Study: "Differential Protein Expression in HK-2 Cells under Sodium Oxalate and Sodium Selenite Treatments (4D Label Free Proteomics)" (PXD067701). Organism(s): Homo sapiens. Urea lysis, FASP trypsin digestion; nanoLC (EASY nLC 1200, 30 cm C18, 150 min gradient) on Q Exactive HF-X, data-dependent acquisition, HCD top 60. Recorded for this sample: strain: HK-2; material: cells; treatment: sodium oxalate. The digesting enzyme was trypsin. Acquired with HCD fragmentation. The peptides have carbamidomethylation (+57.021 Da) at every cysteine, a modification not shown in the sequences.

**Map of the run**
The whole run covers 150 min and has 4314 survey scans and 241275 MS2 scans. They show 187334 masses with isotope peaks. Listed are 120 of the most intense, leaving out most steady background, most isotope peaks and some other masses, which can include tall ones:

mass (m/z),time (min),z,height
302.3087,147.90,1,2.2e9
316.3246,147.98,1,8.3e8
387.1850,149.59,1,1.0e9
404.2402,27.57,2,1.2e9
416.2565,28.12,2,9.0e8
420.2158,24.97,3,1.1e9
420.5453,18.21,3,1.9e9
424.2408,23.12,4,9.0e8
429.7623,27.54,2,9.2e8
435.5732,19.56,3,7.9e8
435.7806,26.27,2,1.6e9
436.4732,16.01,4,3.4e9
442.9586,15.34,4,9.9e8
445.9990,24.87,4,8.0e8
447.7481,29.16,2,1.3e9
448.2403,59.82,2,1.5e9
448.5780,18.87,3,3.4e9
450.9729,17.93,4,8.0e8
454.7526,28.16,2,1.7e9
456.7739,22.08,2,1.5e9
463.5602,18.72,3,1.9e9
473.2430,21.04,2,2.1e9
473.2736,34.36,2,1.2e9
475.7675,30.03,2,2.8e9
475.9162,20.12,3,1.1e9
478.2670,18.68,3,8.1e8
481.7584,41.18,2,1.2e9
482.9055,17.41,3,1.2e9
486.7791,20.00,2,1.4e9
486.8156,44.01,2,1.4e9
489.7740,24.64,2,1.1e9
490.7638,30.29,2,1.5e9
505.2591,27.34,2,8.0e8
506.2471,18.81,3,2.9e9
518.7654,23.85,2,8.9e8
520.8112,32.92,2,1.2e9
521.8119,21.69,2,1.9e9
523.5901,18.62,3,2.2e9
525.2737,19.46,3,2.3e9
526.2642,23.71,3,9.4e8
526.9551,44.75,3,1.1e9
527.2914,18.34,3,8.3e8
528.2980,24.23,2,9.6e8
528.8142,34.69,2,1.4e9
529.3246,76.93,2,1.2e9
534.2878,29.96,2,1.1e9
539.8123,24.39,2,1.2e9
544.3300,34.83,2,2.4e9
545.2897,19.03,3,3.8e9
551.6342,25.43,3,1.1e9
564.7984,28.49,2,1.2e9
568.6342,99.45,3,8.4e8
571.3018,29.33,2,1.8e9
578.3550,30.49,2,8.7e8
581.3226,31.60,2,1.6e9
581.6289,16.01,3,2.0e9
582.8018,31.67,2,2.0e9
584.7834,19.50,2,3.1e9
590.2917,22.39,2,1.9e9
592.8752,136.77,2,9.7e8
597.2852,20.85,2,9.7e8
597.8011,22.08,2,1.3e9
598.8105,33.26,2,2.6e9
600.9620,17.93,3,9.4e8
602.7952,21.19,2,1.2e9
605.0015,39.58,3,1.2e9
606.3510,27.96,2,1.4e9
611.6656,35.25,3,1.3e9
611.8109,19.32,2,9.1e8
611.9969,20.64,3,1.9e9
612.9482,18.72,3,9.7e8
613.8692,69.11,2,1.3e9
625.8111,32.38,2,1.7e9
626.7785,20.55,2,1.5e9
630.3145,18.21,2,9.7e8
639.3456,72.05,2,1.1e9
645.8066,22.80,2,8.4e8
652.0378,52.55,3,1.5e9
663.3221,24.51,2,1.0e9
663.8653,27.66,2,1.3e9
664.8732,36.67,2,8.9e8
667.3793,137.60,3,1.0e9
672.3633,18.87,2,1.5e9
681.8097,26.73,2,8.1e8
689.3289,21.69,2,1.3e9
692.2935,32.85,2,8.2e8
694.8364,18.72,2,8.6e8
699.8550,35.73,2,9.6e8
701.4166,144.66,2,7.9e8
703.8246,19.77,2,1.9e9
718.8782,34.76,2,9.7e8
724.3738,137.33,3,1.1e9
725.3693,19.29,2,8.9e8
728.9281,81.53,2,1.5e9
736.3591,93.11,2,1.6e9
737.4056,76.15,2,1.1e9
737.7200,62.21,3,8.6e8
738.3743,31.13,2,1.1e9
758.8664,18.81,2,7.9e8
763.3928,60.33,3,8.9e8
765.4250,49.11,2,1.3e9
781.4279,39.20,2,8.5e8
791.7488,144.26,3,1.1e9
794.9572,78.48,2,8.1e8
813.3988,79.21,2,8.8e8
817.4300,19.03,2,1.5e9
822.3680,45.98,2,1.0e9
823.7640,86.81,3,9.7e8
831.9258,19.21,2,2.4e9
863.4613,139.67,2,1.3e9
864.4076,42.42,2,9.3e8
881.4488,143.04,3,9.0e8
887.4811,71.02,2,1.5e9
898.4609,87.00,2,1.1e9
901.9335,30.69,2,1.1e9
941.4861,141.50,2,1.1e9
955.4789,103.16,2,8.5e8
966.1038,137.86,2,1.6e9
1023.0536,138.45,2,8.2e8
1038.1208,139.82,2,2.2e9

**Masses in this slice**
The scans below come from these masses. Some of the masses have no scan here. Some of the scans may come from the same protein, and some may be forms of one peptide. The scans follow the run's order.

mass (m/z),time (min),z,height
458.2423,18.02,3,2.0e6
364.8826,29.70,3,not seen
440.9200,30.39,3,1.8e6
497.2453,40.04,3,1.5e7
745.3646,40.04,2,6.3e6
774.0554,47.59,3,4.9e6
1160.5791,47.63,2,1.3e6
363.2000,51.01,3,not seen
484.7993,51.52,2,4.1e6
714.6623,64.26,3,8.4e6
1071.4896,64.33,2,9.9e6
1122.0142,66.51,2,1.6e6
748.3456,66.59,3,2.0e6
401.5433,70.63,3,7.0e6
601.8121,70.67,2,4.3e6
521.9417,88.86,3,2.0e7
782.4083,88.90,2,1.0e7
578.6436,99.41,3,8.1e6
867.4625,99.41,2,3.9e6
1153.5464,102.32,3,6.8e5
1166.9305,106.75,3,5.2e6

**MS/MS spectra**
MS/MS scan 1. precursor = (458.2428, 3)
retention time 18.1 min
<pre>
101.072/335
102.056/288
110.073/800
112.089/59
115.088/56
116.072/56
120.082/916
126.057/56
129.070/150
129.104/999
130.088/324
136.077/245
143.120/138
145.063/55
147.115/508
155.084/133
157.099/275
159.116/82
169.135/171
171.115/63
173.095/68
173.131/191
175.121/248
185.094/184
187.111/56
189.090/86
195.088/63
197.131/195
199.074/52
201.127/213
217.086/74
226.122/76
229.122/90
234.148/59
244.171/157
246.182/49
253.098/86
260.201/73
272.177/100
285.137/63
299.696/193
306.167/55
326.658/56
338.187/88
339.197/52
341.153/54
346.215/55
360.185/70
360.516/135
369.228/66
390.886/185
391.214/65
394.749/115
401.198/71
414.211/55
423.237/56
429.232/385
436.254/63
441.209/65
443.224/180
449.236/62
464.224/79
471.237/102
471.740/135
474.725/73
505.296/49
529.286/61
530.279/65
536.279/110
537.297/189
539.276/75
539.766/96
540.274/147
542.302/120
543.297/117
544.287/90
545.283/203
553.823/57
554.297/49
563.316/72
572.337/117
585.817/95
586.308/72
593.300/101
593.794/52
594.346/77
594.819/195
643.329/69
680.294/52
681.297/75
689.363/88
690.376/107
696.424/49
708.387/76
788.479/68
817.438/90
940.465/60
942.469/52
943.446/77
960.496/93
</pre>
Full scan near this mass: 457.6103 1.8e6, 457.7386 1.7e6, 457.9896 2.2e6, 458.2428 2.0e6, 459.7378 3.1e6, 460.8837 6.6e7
Sequence: SPVEDNEKDLVK
Assignment confidence: confident, 99%
Next best: nothing close
Protein: 26S proteasome non-ATPase regulatory subunit 4 (PSMD4, P55036)
Fragment ions:
147.115	y1
246.182	y2
423.237	y7(2+)
960.496	y8
545.283	y9(2+)
594.819	y10(2+)
643.329	y11(2+)
429.232	y11(3+)
185.094	b2
129.104	y1-H2O
130.088	y1-NH3
471.740	y8-H2O(2+)
536.279	y9-H2O(2+)
585.817	y10-H2O(2+)
586.308	y10-NH3(2+)
441.209	b8-H2O(2+)
157.099	a2
102.056	E immonium

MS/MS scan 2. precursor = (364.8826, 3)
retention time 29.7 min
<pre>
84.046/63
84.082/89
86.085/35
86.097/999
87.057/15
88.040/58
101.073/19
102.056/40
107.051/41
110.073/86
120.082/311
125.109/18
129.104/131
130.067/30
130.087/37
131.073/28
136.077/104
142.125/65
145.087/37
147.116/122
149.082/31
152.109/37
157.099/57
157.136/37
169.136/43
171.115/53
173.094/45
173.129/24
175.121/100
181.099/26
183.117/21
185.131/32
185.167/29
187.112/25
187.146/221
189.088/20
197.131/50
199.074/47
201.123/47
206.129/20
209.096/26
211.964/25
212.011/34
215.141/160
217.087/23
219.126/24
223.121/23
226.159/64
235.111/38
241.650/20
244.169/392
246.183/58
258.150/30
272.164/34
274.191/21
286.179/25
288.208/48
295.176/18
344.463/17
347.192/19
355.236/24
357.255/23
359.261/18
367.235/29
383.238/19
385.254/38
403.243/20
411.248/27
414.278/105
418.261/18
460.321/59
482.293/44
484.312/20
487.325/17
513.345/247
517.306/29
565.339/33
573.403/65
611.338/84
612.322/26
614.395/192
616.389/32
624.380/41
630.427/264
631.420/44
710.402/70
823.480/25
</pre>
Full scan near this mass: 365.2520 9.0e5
Sequence: PTALVEAHVR
Assignment confidence: leaning, 70%
Next best: nothing close
Protein: SWI/SNF complex subunit SMARCC2 (SMARCC2, Q8TAQ2), if the peptide is right
Fragment ions:
175.121	y1
274.191	y2
411.248	y3
206.129	y3(2+)
241.650	y4(2+)
710.402	y6
823.480	y7
383.238	b4
482.293	b5
611.338	b6
347.192	y6-NH3(2+)
403.243	y7-H2O(2+)
181.099	b2-H2O
171.115	a2
355.236	a4
286.179	internal-TAL
84.046	E-H2O immonium
86.097	L/I immonium
102.056	E immonium
110.073	H immonium

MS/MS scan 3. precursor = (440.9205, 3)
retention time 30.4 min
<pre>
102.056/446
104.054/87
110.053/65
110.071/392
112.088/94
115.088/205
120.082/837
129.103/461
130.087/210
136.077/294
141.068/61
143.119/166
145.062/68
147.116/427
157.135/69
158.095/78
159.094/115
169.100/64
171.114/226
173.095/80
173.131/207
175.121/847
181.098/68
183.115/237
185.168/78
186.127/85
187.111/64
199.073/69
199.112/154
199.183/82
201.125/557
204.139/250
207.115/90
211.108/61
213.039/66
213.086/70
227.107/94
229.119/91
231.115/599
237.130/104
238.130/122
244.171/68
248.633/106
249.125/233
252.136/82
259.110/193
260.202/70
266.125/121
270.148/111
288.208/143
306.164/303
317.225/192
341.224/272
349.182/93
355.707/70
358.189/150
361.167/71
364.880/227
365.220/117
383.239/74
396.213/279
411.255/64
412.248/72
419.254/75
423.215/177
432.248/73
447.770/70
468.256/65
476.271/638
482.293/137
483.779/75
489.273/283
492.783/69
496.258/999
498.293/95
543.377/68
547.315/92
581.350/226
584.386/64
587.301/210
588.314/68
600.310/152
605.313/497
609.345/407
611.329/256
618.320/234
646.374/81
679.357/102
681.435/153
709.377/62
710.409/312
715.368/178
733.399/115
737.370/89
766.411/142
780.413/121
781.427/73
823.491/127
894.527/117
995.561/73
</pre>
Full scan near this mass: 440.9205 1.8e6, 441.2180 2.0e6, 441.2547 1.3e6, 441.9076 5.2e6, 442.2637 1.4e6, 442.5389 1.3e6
Sequence: EVPTALVEAHVR
Assignment confidence: confident, 99%
Next best: nothing close
Protein: SWI/SNF complex subunit SMARCC2 (SMARCC2, Q8TAQ2)
Fragment ions:
175.121	y1
411.255	y3
482.293	y4
306.164	y5(2+)
355.707	y6(2+)
823.491	y7
412.248	y7(2+)
894.527	y8
447.770	y8(2+)
995.561	y9
498.293	y9(2+)
364.880	y10(3+)
229.119	b2
611.329	b6
710.409	b7
158.095	y1-NH3
489.273	y9-H2O(2+)
211.108	b2-H2O
102.056	a1
201.125	a2
252.136	internal-PTA-H2O
270.148	internal-PTA
110.071	H immonium
112.088	R-NH3 immonium

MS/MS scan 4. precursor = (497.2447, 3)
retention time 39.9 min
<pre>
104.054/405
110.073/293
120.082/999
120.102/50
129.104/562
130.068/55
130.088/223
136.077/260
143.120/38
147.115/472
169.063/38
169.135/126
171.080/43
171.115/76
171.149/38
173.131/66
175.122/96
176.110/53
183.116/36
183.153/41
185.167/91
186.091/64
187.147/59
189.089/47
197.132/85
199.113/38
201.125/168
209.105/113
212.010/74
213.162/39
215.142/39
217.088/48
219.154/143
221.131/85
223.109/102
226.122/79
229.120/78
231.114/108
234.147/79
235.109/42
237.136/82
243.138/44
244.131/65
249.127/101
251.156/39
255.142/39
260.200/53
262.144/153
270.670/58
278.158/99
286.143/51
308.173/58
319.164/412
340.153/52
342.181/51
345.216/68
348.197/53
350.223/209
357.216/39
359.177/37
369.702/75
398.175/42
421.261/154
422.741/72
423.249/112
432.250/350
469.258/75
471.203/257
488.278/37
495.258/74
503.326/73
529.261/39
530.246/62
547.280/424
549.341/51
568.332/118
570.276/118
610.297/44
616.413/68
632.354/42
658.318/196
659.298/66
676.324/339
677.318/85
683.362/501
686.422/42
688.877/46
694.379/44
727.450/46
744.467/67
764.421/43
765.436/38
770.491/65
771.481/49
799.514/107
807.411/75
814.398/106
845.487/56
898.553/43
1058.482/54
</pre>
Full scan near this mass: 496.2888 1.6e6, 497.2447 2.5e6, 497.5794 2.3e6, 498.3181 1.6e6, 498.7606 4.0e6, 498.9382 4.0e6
Sequence: IVHAFDMEDLGDK
Assignment confidence: confident, 99%
Next best: nothing close
Protein: CDGSH iron-sulfur domain-containing protein 1 (CISD1, Q9NZ45)
Fragment ions:
147.115	y1
262.144	y2
319.164	y3
432.250	y4
547.280	y5
676.324	y6
213.162	b2
350.223	b3
421.261	b4
568.332	b5
683.362	b6
342.181	b6(2+)
814.398	b7
1058.482	b9
129.104	y1-H2O
130.088	y1-NH3
244.131	y2-H2O
529.261	y5-H2O
530.246	y5-NH3
658.318	y6-H2O
659.298	y6-NH3
185.167	a2
143.120	internal-LG-CO
171.115	internal-LG
201.125	internal-DL-CO
209.105	internal-HA
229.120	internal-DL
237.136	internal-VH
286.143	internal-DLG
308.173	internal-VHA
471.203	internal-HAFD
104.054	M immonium
110.073	H immonium
120.082	F immonium

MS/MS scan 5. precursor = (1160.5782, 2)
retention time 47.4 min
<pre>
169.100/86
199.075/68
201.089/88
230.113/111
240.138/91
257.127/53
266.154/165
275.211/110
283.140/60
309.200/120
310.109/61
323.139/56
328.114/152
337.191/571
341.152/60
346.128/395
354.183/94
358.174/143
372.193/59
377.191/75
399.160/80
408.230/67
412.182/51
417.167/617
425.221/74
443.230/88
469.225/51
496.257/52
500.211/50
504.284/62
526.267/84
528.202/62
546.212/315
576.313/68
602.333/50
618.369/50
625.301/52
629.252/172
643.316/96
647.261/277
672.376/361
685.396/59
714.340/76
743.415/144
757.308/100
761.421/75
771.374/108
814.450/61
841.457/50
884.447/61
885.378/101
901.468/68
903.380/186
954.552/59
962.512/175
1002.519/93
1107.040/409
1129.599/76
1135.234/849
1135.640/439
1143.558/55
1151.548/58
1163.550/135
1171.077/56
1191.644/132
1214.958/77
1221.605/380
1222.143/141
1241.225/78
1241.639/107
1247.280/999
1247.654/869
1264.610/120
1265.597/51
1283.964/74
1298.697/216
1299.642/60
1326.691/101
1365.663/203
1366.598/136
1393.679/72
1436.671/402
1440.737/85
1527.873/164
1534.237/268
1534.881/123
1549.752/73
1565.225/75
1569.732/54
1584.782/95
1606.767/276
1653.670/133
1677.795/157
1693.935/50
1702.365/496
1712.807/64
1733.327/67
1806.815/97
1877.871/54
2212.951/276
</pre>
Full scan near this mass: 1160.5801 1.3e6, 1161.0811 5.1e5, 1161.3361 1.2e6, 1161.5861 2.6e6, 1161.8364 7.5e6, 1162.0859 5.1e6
Sequence: AAAASAAEAGIATTGTEDSDDALLK
Assignment confidence: fairly confident, 90%
Next best: nothing close
Protein: 26S proteasome non-ATPase regulatory subunit 4 (PSMD4, P55036) (or a close relative)
Fragment ions:
1163.550	y11
1264.610	y12
1365.663	y13
1436.671	y14
1549.752	y15
1606.767	y16
1677.795	y17
1877.871	y19
372.193	b5
443.230	b6
643.316	b8
714.340	b9
771.374	b10
884.447	b11
354.183	b5-H2O
425.221	b6-H2O
496.257	b7-H2O
625.301	b8-H2O
1151.548	prec-H2O(2+)

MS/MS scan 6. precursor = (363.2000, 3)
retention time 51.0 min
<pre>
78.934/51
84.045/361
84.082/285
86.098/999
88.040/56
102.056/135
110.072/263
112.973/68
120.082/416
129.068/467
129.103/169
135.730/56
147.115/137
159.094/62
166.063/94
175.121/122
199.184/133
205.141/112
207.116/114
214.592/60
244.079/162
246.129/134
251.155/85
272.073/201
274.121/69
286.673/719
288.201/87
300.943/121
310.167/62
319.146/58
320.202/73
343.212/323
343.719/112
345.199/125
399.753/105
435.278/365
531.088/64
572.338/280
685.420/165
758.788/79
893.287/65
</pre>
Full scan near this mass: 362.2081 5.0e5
Sequence: ECILHFLR
Assignment confidence: confident, 99%
Next best: nothing close
Protein: SWI/SNF complex subunit SMARCC2 (SMARCC2, Q8TAQ2) (or a close relative)
Fragment ions:
175.121	y1
288.201	y2
435.278	y3
572.338	y4
286.673	y4(2+)
685.420	y5
343.212	y5(2+)
399.753	y6(2+)
272.073	b2-H2O
102.056	a1
251.155	internal-LH
84.045	E-H2O immonium
86.098	L/I immonium
110.072	H immonium
120.082	F immonium

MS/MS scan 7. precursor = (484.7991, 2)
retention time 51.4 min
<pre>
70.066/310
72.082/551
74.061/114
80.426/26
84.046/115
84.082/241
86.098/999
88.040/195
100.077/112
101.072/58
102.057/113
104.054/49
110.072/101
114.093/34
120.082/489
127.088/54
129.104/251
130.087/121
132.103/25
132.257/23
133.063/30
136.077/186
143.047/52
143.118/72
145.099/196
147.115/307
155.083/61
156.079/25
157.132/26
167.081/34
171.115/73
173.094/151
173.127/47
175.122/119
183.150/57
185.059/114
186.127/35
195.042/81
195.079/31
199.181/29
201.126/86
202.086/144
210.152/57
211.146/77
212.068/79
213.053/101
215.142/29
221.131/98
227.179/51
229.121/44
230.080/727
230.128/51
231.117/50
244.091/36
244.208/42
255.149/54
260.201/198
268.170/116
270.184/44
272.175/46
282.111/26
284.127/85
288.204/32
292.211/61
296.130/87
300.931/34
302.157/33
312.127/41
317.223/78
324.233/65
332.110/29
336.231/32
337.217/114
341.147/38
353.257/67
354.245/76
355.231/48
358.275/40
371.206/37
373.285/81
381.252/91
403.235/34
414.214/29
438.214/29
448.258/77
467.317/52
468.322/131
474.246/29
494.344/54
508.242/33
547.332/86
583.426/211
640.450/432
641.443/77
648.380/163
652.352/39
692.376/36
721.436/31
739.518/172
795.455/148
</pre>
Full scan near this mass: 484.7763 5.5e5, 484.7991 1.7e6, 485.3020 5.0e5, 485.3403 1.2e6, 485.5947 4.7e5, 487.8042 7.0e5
Sequence: DNVGPLIIK
Assignment confidence: fairly confident, 95%
Next best: nothing close
Protein: CDGSH iron-sulfur domain-containing protein 1 (CISD1, Q9NZ45) (or a close relative)
Fragment ions:
147.115	y1
260.201	y2
373.285	y3
583.426	y5
640.450	y6
739.518	y7
230.080	b2
129.104	y1-H2O
130.087	y1-NH3
212.068	b2-H2O
213.053	b2-NH3
312.127	b3-NH3
692.376	b7-NH3
88.040	a1
202.086	a2
127.088	internal-GP-CO
155.083	internal-GP
183.150	internal-PL-CO
199.181	internal-LI-CO
211.146	internal-PL
227.179	internal-LI
268.170	internal-GPL
324.233	internal-PLI
381.252	internal-GPLI
70.066	P immonium
72.082	V immonium
84.082	K-NH3 immonium
86.098	L/I immonium

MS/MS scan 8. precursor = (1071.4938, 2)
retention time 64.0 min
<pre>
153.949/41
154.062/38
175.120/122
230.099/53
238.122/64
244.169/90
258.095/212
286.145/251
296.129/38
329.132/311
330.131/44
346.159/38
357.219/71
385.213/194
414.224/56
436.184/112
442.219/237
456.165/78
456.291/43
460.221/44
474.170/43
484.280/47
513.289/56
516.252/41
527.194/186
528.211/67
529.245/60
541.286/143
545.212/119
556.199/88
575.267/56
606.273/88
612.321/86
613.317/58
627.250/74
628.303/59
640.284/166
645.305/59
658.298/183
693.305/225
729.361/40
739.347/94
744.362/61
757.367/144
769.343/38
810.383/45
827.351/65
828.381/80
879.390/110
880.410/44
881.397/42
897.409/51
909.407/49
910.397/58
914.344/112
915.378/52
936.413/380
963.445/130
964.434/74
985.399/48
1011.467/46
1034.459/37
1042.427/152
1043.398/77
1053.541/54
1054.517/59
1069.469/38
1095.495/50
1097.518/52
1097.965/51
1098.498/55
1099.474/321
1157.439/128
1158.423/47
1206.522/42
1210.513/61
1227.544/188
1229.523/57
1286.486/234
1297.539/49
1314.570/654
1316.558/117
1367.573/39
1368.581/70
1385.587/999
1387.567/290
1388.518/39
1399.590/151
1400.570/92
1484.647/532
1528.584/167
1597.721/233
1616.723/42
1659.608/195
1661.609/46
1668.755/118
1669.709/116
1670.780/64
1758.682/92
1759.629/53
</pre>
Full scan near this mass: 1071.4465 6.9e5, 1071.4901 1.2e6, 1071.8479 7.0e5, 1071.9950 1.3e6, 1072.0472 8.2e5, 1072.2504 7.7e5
Sequence: ESPCALVASQYGWSGNMER
Assignment confidence: confident, 99%
Next best: nothing close
Protein: Endoplasmin (HSP90B1, P14625)
Fragment ions:
175.120	y1
606.273	y5
693.305	y6
879.390	y7
936.413	y8
1099.474	y9
1227.544	y10
1314.570	y11
1385.587	y12
1484.647	y13
1597.721	y14
1668.755	y15
963.445	y17(2+)
474.170	b4
545.212	b5
658.298	b6
757.367	b7
828.381	b8
1206.522	b11
1210.513	y10-NH3
1297.539	y11-NH3
1367.573	y12-H2O
1368.581	y12-NH3
296.129	b3-H2O
456.165	b4-H2O
527.194	b5-H2O
640.284	b6-H2O
739.347	b7-H2O
810.383	b8-H2O
897.409	b9-H2O
286.145	a3
230.099	internal-PC-CO
258.095	internal-PC
329.132	internal-PCA
436.184	internal-SQYG
442.219	internal-PCAL
541.286	internal-PCALV
612.321	internal-PCALVA

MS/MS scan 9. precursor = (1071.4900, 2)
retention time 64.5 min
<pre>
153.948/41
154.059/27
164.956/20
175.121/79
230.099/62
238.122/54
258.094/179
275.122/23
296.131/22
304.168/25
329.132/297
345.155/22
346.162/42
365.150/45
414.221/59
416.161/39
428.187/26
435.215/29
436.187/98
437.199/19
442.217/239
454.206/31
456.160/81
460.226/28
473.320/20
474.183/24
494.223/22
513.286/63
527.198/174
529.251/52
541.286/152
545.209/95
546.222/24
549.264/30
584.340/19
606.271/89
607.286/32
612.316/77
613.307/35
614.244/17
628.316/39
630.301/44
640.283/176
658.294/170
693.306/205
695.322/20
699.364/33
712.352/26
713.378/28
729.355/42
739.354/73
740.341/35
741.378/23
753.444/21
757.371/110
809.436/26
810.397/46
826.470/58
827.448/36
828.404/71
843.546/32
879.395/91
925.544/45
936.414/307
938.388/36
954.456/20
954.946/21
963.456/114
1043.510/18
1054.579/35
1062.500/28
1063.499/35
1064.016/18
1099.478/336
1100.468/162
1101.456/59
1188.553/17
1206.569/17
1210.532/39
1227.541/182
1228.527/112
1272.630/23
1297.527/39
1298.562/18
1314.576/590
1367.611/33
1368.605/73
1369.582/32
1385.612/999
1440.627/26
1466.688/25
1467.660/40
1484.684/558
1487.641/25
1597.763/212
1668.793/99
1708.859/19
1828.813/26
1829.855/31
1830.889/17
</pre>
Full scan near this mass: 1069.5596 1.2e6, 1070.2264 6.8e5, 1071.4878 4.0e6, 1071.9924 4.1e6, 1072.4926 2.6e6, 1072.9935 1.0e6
The same precursor as scan 8 and at about the same time. Shared peaks include scan 8's y6, y7, y8, y9, y10, y11, y12 and y17(2+).
Sequence: ESPCALVASQYGWSGNMER
Assignment confidence: confident, 99%
Next best: nothing close
Protein: Endoplasmin (HSP90B1, P14625)
Fragment ions:
175.121	y1
304.168	y2
435.215	y3
606.271	y5
693.306	y6
879.395	y7
936.414	y8
1099.478	y9
1227.541	y10
1314.576	y11
1385.612	y12
1484.684	y13
1597.763	y14
1668.793	y15
1828.813	y16
963.456	y17(2+)
545.209	b5
658.294	b6
757.371	b7
828.404	b8
1043.510	b10
1206.569	b11
1210.532	y10-NH3
1297.527	y11-NH3
1367.611	y12-H2O
1368.605	y12-NH3
1466.688	y13-H2O
1467.660	y13-NH3
954.456	y17-H2O(2+)
954.946	y17-NH3(2+)
296.131	b3-H2O
456.160	b4-H2O
527.198	b5-H2O
640.283	b6-H2O
739.354	b7-H2O
810.397	b8-H2O
1188.553	b11-H2O
630.301	a6
1062.500	prec-H2O(2+)
230.099	internal-PC-CO
258.094	internal-PC
329.132	internal-PCA
436.187	internal-SQYG
442.217	internal-PCAL
541.286	internal-PCALV

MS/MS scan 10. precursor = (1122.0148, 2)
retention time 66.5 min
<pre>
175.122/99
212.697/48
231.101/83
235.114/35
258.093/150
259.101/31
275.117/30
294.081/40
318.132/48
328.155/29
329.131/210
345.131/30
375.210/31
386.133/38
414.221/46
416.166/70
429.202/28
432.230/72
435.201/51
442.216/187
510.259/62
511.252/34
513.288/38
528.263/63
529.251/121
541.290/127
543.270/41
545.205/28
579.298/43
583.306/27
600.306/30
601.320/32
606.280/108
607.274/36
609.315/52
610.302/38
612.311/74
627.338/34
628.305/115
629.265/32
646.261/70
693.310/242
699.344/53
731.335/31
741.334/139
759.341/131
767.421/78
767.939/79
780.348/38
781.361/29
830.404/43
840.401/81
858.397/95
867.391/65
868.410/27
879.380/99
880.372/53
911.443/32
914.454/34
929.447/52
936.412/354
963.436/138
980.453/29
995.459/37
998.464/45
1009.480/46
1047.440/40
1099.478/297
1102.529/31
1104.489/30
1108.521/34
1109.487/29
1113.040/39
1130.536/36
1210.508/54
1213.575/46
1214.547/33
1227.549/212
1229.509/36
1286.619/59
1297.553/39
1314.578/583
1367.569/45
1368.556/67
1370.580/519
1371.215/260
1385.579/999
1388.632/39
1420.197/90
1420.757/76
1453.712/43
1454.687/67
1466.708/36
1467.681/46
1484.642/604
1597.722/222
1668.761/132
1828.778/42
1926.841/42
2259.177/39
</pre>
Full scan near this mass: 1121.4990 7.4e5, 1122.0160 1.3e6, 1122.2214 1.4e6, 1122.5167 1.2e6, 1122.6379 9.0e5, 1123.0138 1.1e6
Compared with scan 8, the neutral mass is about 101.04 Da heavier. Recurring here: that scan's y9, y10, y11, y12, y13, y14, y15 and y17(2+). Shifted by that mass: scan 8's b5 to 646.261 (b6 here), b6 to 759.341 (b7 here), b7 to 858.397 (b8 here).
Sequence: TESPCALVASQYGWSGNMER
Assignment confidence: confident, 99%
Next best: nothing close
Protein: Endoplasmin (HSP90B1, P14625)
Fragment ions:
175.122	y1
435.201	y3
606.280	y5
693.310	y6
879.380	y7
936.412	y8
1099.478	y9
1227.549	y10
1314.578	y11
1385.579	y12
1484.642	y13
1597.722	y14
1668.761	y15
1828.778	y16
963.436	y17(2+)
231.101	b2
318.132	b3
646.261	b6
759.341	b7
858.397	b8
929.447	b9
1210.508	y10-NH3
1297.553	y11-NH3
1367.569	y12-H2O
1368.556	y12-NH3
741.334	b7-H2O
840.401	b8-H2O
911.443	b9-H2O
998.464	b10-H2O
258.093	internal-PC
329.131	internal-PCA
416.166	internal-SPCA
442.216	internal-PCAL

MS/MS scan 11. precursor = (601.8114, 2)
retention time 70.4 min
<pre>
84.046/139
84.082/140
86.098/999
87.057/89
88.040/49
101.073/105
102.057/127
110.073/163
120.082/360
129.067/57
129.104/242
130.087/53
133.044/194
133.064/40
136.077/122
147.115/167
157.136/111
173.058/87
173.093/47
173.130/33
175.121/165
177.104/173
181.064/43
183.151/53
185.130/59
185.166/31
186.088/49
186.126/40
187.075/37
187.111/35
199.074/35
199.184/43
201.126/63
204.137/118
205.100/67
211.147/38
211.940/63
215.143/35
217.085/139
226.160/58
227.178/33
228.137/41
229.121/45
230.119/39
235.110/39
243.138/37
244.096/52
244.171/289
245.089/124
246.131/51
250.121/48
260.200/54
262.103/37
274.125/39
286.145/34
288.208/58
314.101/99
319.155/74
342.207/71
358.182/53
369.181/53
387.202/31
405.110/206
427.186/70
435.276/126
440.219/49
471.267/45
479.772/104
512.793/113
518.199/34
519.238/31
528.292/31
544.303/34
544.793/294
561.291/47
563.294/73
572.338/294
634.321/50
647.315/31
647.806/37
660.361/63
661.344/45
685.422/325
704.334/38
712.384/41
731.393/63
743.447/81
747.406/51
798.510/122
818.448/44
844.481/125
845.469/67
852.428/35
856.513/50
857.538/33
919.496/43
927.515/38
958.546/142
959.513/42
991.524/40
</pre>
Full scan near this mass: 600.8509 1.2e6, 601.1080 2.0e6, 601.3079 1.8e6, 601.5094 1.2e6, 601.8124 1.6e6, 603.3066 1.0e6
Compared with scan 6, this peptide measures about 115.03 Da heavier. The peaks in common include that scan's y1, y2, y3, y4 and y5.
Sequence: DECILHFLR
Assignment confidence: confident, 99%
Next best: nothing close
Protein: SWI/SNF complex subunit SMARCC2 (SMARCC2, Q8TAQ2) (or a close relative)
Fragment ions:
175.121	y1
288.208	y2
435.276	y3
572.338	y4
685.422	y5
798.510	y6
958.546	y7
479.772	y7(2+)
544.303	y8(2+)
405.110	b3
518.199	b4
471.267	y7-NH3(2+)
88.040	a1
217.085	a2
84.046	E-H2O immonium
86.098	L/I immonium
102.057	E immonium
110.073	H immonium
120.082	F immonium
133.044	C(cam) immonium

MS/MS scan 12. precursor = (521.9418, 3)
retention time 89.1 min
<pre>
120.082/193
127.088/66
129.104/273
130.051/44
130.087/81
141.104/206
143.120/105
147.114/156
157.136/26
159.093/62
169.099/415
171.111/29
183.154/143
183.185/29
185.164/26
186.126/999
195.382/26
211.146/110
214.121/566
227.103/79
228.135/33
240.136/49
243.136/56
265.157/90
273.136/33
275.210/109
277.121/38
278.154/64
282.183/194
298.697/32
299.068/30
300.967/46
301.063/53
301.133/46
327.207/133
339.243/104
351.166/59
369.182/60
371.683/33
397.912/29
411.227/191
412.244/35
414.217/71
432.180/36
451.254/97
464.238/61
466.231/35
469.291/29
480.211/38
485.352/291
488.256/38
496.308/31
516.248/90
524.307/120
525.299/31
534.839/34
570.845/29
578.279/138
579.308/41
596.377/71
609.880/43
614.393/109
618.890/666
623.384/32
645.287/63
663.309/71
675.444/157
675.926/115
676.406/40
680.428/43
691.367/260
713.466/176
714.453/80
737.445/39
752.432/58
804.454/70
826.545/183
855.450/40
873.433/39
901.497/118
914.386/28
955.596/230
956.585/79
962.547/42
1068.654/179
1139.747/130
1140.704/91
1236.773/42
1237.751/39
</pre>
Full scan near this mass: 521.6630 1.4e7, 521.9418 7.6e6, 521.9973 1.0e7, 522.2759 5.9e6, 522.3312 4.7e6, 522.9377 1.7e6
Sequence: EKEFEPLLNWMK
Assignment confidence: confident, 99%
Next best: nothing close
Protein: Endoplasmin (HSP90B1, P14625)
Fragment ions:
147.114	y1
278.154	y2
464.238	y3
578.279	y4
691.367	y5
804.454	y6
901.497	y7
451.254	y7(2+)
663.309	b5
873.433	b7
129.104	y1-H2O
130.087	y1-NH3
240.136	b2-H2O
369.182	b3-H2O
516.248	b4-H2O
645.287	b5-H2O
371.683	b6-H2O(2+)
120.082	F immonium
159.093	W immonium

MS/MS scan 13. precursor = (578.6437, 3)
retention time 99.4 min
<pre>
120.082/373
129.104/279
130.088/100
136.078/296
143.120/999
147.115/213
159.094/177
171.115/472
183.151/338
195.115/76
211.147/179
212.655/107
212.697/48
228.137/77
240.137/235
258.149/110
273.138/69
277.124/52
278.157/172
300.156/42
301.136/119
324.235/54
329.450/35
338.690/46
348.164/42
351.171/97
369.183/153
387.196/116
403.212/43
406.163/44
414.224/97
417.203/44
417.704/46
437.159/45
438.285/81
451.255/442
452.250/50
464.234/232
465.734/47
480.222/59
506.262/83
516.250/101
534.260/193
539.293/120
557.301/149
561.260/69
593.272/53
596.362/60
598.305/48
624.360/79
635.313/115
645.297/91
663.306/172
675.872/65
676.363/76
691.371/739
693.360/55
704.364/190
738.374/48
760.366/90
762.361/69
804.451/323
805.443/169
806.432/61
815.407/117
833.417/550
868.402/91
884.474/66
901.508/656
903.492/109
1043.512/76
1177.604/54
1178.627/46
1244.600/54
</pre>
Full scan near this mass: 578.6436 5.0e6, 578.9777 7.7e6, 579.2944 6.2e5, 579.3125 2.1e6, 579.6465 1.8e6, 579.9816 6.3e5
Against scan 12, this peptide measures about 170.11 Da heavier. Recurring here: scan 12's y1, y2, y3, y5, y6, y7 and y7(2+). Moved by the same mass: scan 12's b5 to 833.417 (b7 here).
Sequence: AVEKEFEPLLNWMK
Assignment confidence: confident, 99%
Next best: nothing close
Protein: Endoplasmin (HSP90B1, P14625)
Fragment ions:
147.115	y1
278.157	y2
464.234	y3
691.371	y5
804.451	y6
901.508	y7
451.255	y7(2+)
1177.604	y9
171.115	b2
300.156	b3
557.301	b5
704.364	b6
833.417	b7
417.203	b7(2+)
465.734	b8(2+)
129.104	y1-H2O
130.088	y1-NH3
561.260	y4-NH3
884.474	y7-NH3
539.293	b5-H2O
815.407	b7-H2O
143.120	a2
183.151	internal-PL-CO
211.147	internal-PL
228.137	internal-LN
240.137	internal-EK-H2O
258.149	internal-EK
406.163	internal-EFE
534.260	internal-EKEF
624.360	internal-PLLNW
120.082	F immonium
159.094	W immonium
417.704	b7(2+)+i

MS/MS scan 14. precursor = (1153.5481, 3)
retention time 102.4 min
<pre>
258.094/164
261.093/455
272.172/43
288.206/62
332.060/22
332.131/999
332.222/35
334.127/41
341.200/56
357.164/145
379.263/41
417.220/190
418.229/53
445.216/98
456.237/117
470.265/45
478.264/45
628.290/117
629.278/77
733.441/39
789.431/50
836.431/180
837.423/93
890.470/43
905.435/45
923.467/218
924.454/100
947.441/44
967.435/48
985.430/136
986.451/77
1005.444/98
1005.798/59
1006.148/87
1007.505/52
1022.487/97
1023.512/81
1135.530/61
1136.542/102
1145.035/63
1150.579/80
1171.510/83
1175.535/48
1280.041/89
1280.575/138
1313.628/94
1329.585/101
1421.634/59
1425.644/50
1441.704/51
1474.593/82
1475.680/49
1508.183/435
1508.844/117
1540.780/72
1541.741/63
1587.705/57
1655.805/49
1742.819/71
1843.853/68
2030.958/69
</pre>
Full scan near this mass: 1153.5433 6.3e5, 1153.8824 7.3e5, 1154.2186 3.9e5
Sequence: MEAIPCVVGDEEVWTSDVQYQVSPFNHGHK
Assignment confidence: fairly confident, 90%
Next best: nothing close
Protein: Delta-1-pyrroline-5-carboxylate dehydrogenase, mitochondrial (ALDH4A1, P30038)
Fragment ions:
341.200	y3
478.264	y4
836.431	y7
923.467	y8
1150.579	y10
1313.628	y11
1441.704	y12
1540.780	y13
1655.805	y14
1742.819	y15
1843.853	y16
261.093	b2
332.131	b3
445.216	b4
905.435	y8-H2O
417.220	a4
357.164	internal-PCV

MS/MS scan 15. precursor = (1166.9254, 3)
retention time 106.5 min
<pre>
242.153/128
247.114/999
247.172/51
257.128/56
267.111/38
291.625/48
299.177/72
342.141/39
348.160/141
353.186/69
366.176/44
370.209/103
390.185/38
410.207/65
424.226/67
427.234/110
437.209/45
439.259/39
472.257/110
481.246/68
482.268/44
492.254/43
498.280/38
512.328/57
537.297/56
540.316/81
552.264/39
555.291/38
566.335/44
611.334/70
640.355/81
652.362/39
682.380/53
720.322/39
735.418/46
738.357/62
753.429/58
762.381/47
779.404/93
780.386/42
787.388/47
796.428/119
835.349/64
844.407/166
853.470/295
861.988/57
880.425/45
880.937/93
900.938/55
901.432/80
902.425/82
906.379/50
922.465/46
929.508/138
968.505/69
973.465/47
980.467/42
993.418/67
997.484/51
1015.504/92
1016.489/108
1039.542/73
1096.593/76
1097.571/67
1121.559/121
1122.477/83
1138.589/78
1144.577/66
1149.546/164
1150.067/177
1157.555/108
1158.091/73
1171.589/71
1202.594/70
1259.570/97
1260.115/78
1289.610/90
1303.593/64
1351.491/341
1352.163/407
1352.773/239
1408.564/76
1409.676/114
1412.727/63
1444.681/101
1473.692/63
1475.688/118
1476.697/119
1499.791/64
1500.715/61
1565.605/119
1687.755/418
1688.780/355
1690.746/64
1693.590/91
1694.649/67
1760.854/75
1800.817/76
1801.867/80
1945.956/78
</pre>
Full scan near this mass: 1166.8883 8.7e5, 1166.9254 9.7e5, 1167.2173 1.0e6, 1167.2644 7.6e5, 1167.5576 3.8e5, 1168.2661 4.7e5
Sequence: none found

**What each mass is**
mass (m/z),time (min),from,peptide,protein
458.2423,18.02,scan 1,SPVEDNEKDLVK,PSMD4
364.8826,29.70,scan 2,PTALVEAHVR (uncertain),"SMARCC2, if the peptide is right"
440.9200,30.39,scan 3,EVPTALVEAHVR,SMARCC2
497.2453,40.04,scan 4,IVHAFDMEDLGDK,CISD1
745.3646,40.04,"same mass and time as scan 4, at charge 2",IVHAFDMEDLGDK,CISD1
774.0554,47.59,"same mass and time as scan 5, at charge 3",AAAASAAEAGIATTGTEDSDDALLK,PSMD4 (or a close relative)
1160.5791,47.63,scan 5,AAAASAAEAGIATTGTEDSDDALLK,PSMD4 (or a close relative)
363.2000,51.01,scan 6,ECILHFLR,SMARCC2 (or a close relative)
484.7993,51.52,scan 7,DNVGPLIIK,CISD1 (or a close relative)
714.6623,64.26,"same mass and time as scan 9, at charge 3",ESPCALVASQYGWSGNMER,HSP90B1
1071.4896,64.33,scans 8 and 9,ESPCALVASQYGWSGNMER,HSP90B1
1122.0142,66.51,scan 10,TESPCALVASQYGWSGNMER,HSP90B1
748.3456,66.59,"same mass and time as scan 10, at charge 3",TESPCALVASQYGWSGNMER,HSP90B1
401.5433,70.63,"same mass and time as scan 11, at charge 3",DECILHFLR,SMARCC2 (or a close relative)
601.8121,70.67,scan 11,DECILHFLR,SMARCC2 (or a close relative)
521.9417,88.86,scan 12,EKEFEPLLNWMK,HSP90B1
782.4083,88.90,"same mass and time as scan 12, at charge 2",EKEFEPLLNWMK,HSP90B1
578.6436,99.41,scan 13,AVEKEFEPLLNWMK,HSP90B1
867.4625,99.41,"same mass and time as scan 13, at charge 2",AVEKEFEPLLNWMK,HSP90B1
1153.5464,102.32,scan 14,MEAIPCVVGDEEVWTSDVQYQVSPFNHGHK,ALDH4A1
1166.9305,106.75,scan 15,no label,-

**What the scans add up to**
- Scans 1 and 5: 2 peptides of 26S proteasome non-ATPase regulatory subunit 4 (PSMD4, P55036). These scans cover residues 115-126 and 238-262 of its 377 residues. 1 of the peptides could also come from a close relative.
- Scans 3, 6 and 11: 3 peptides of SWI/SNF complex subunit SMARCC2 (SMARCC2, Q8TAQ2). These scans cover residues 633-641 and 706-717 of its 1214 residues. 2 of the peptides could also come from a close relative. Scan 2 may belong here too.
- Scans 4 and 7: 2 peptides of CDGSH iron-sulfur domain-containing protein 1 (CISD1, Q9NZ45). These scans cover residues 56-68 and 96-104 of its 108 residues. 1 of the peptides could also come from a close relative.
- Scans 8, 9, 10, 12 and 13: 4 peptides of Endoplasmin (HSP90B1, P14625). These scans cover residues 610-623 and 641-660 of its 803 residues.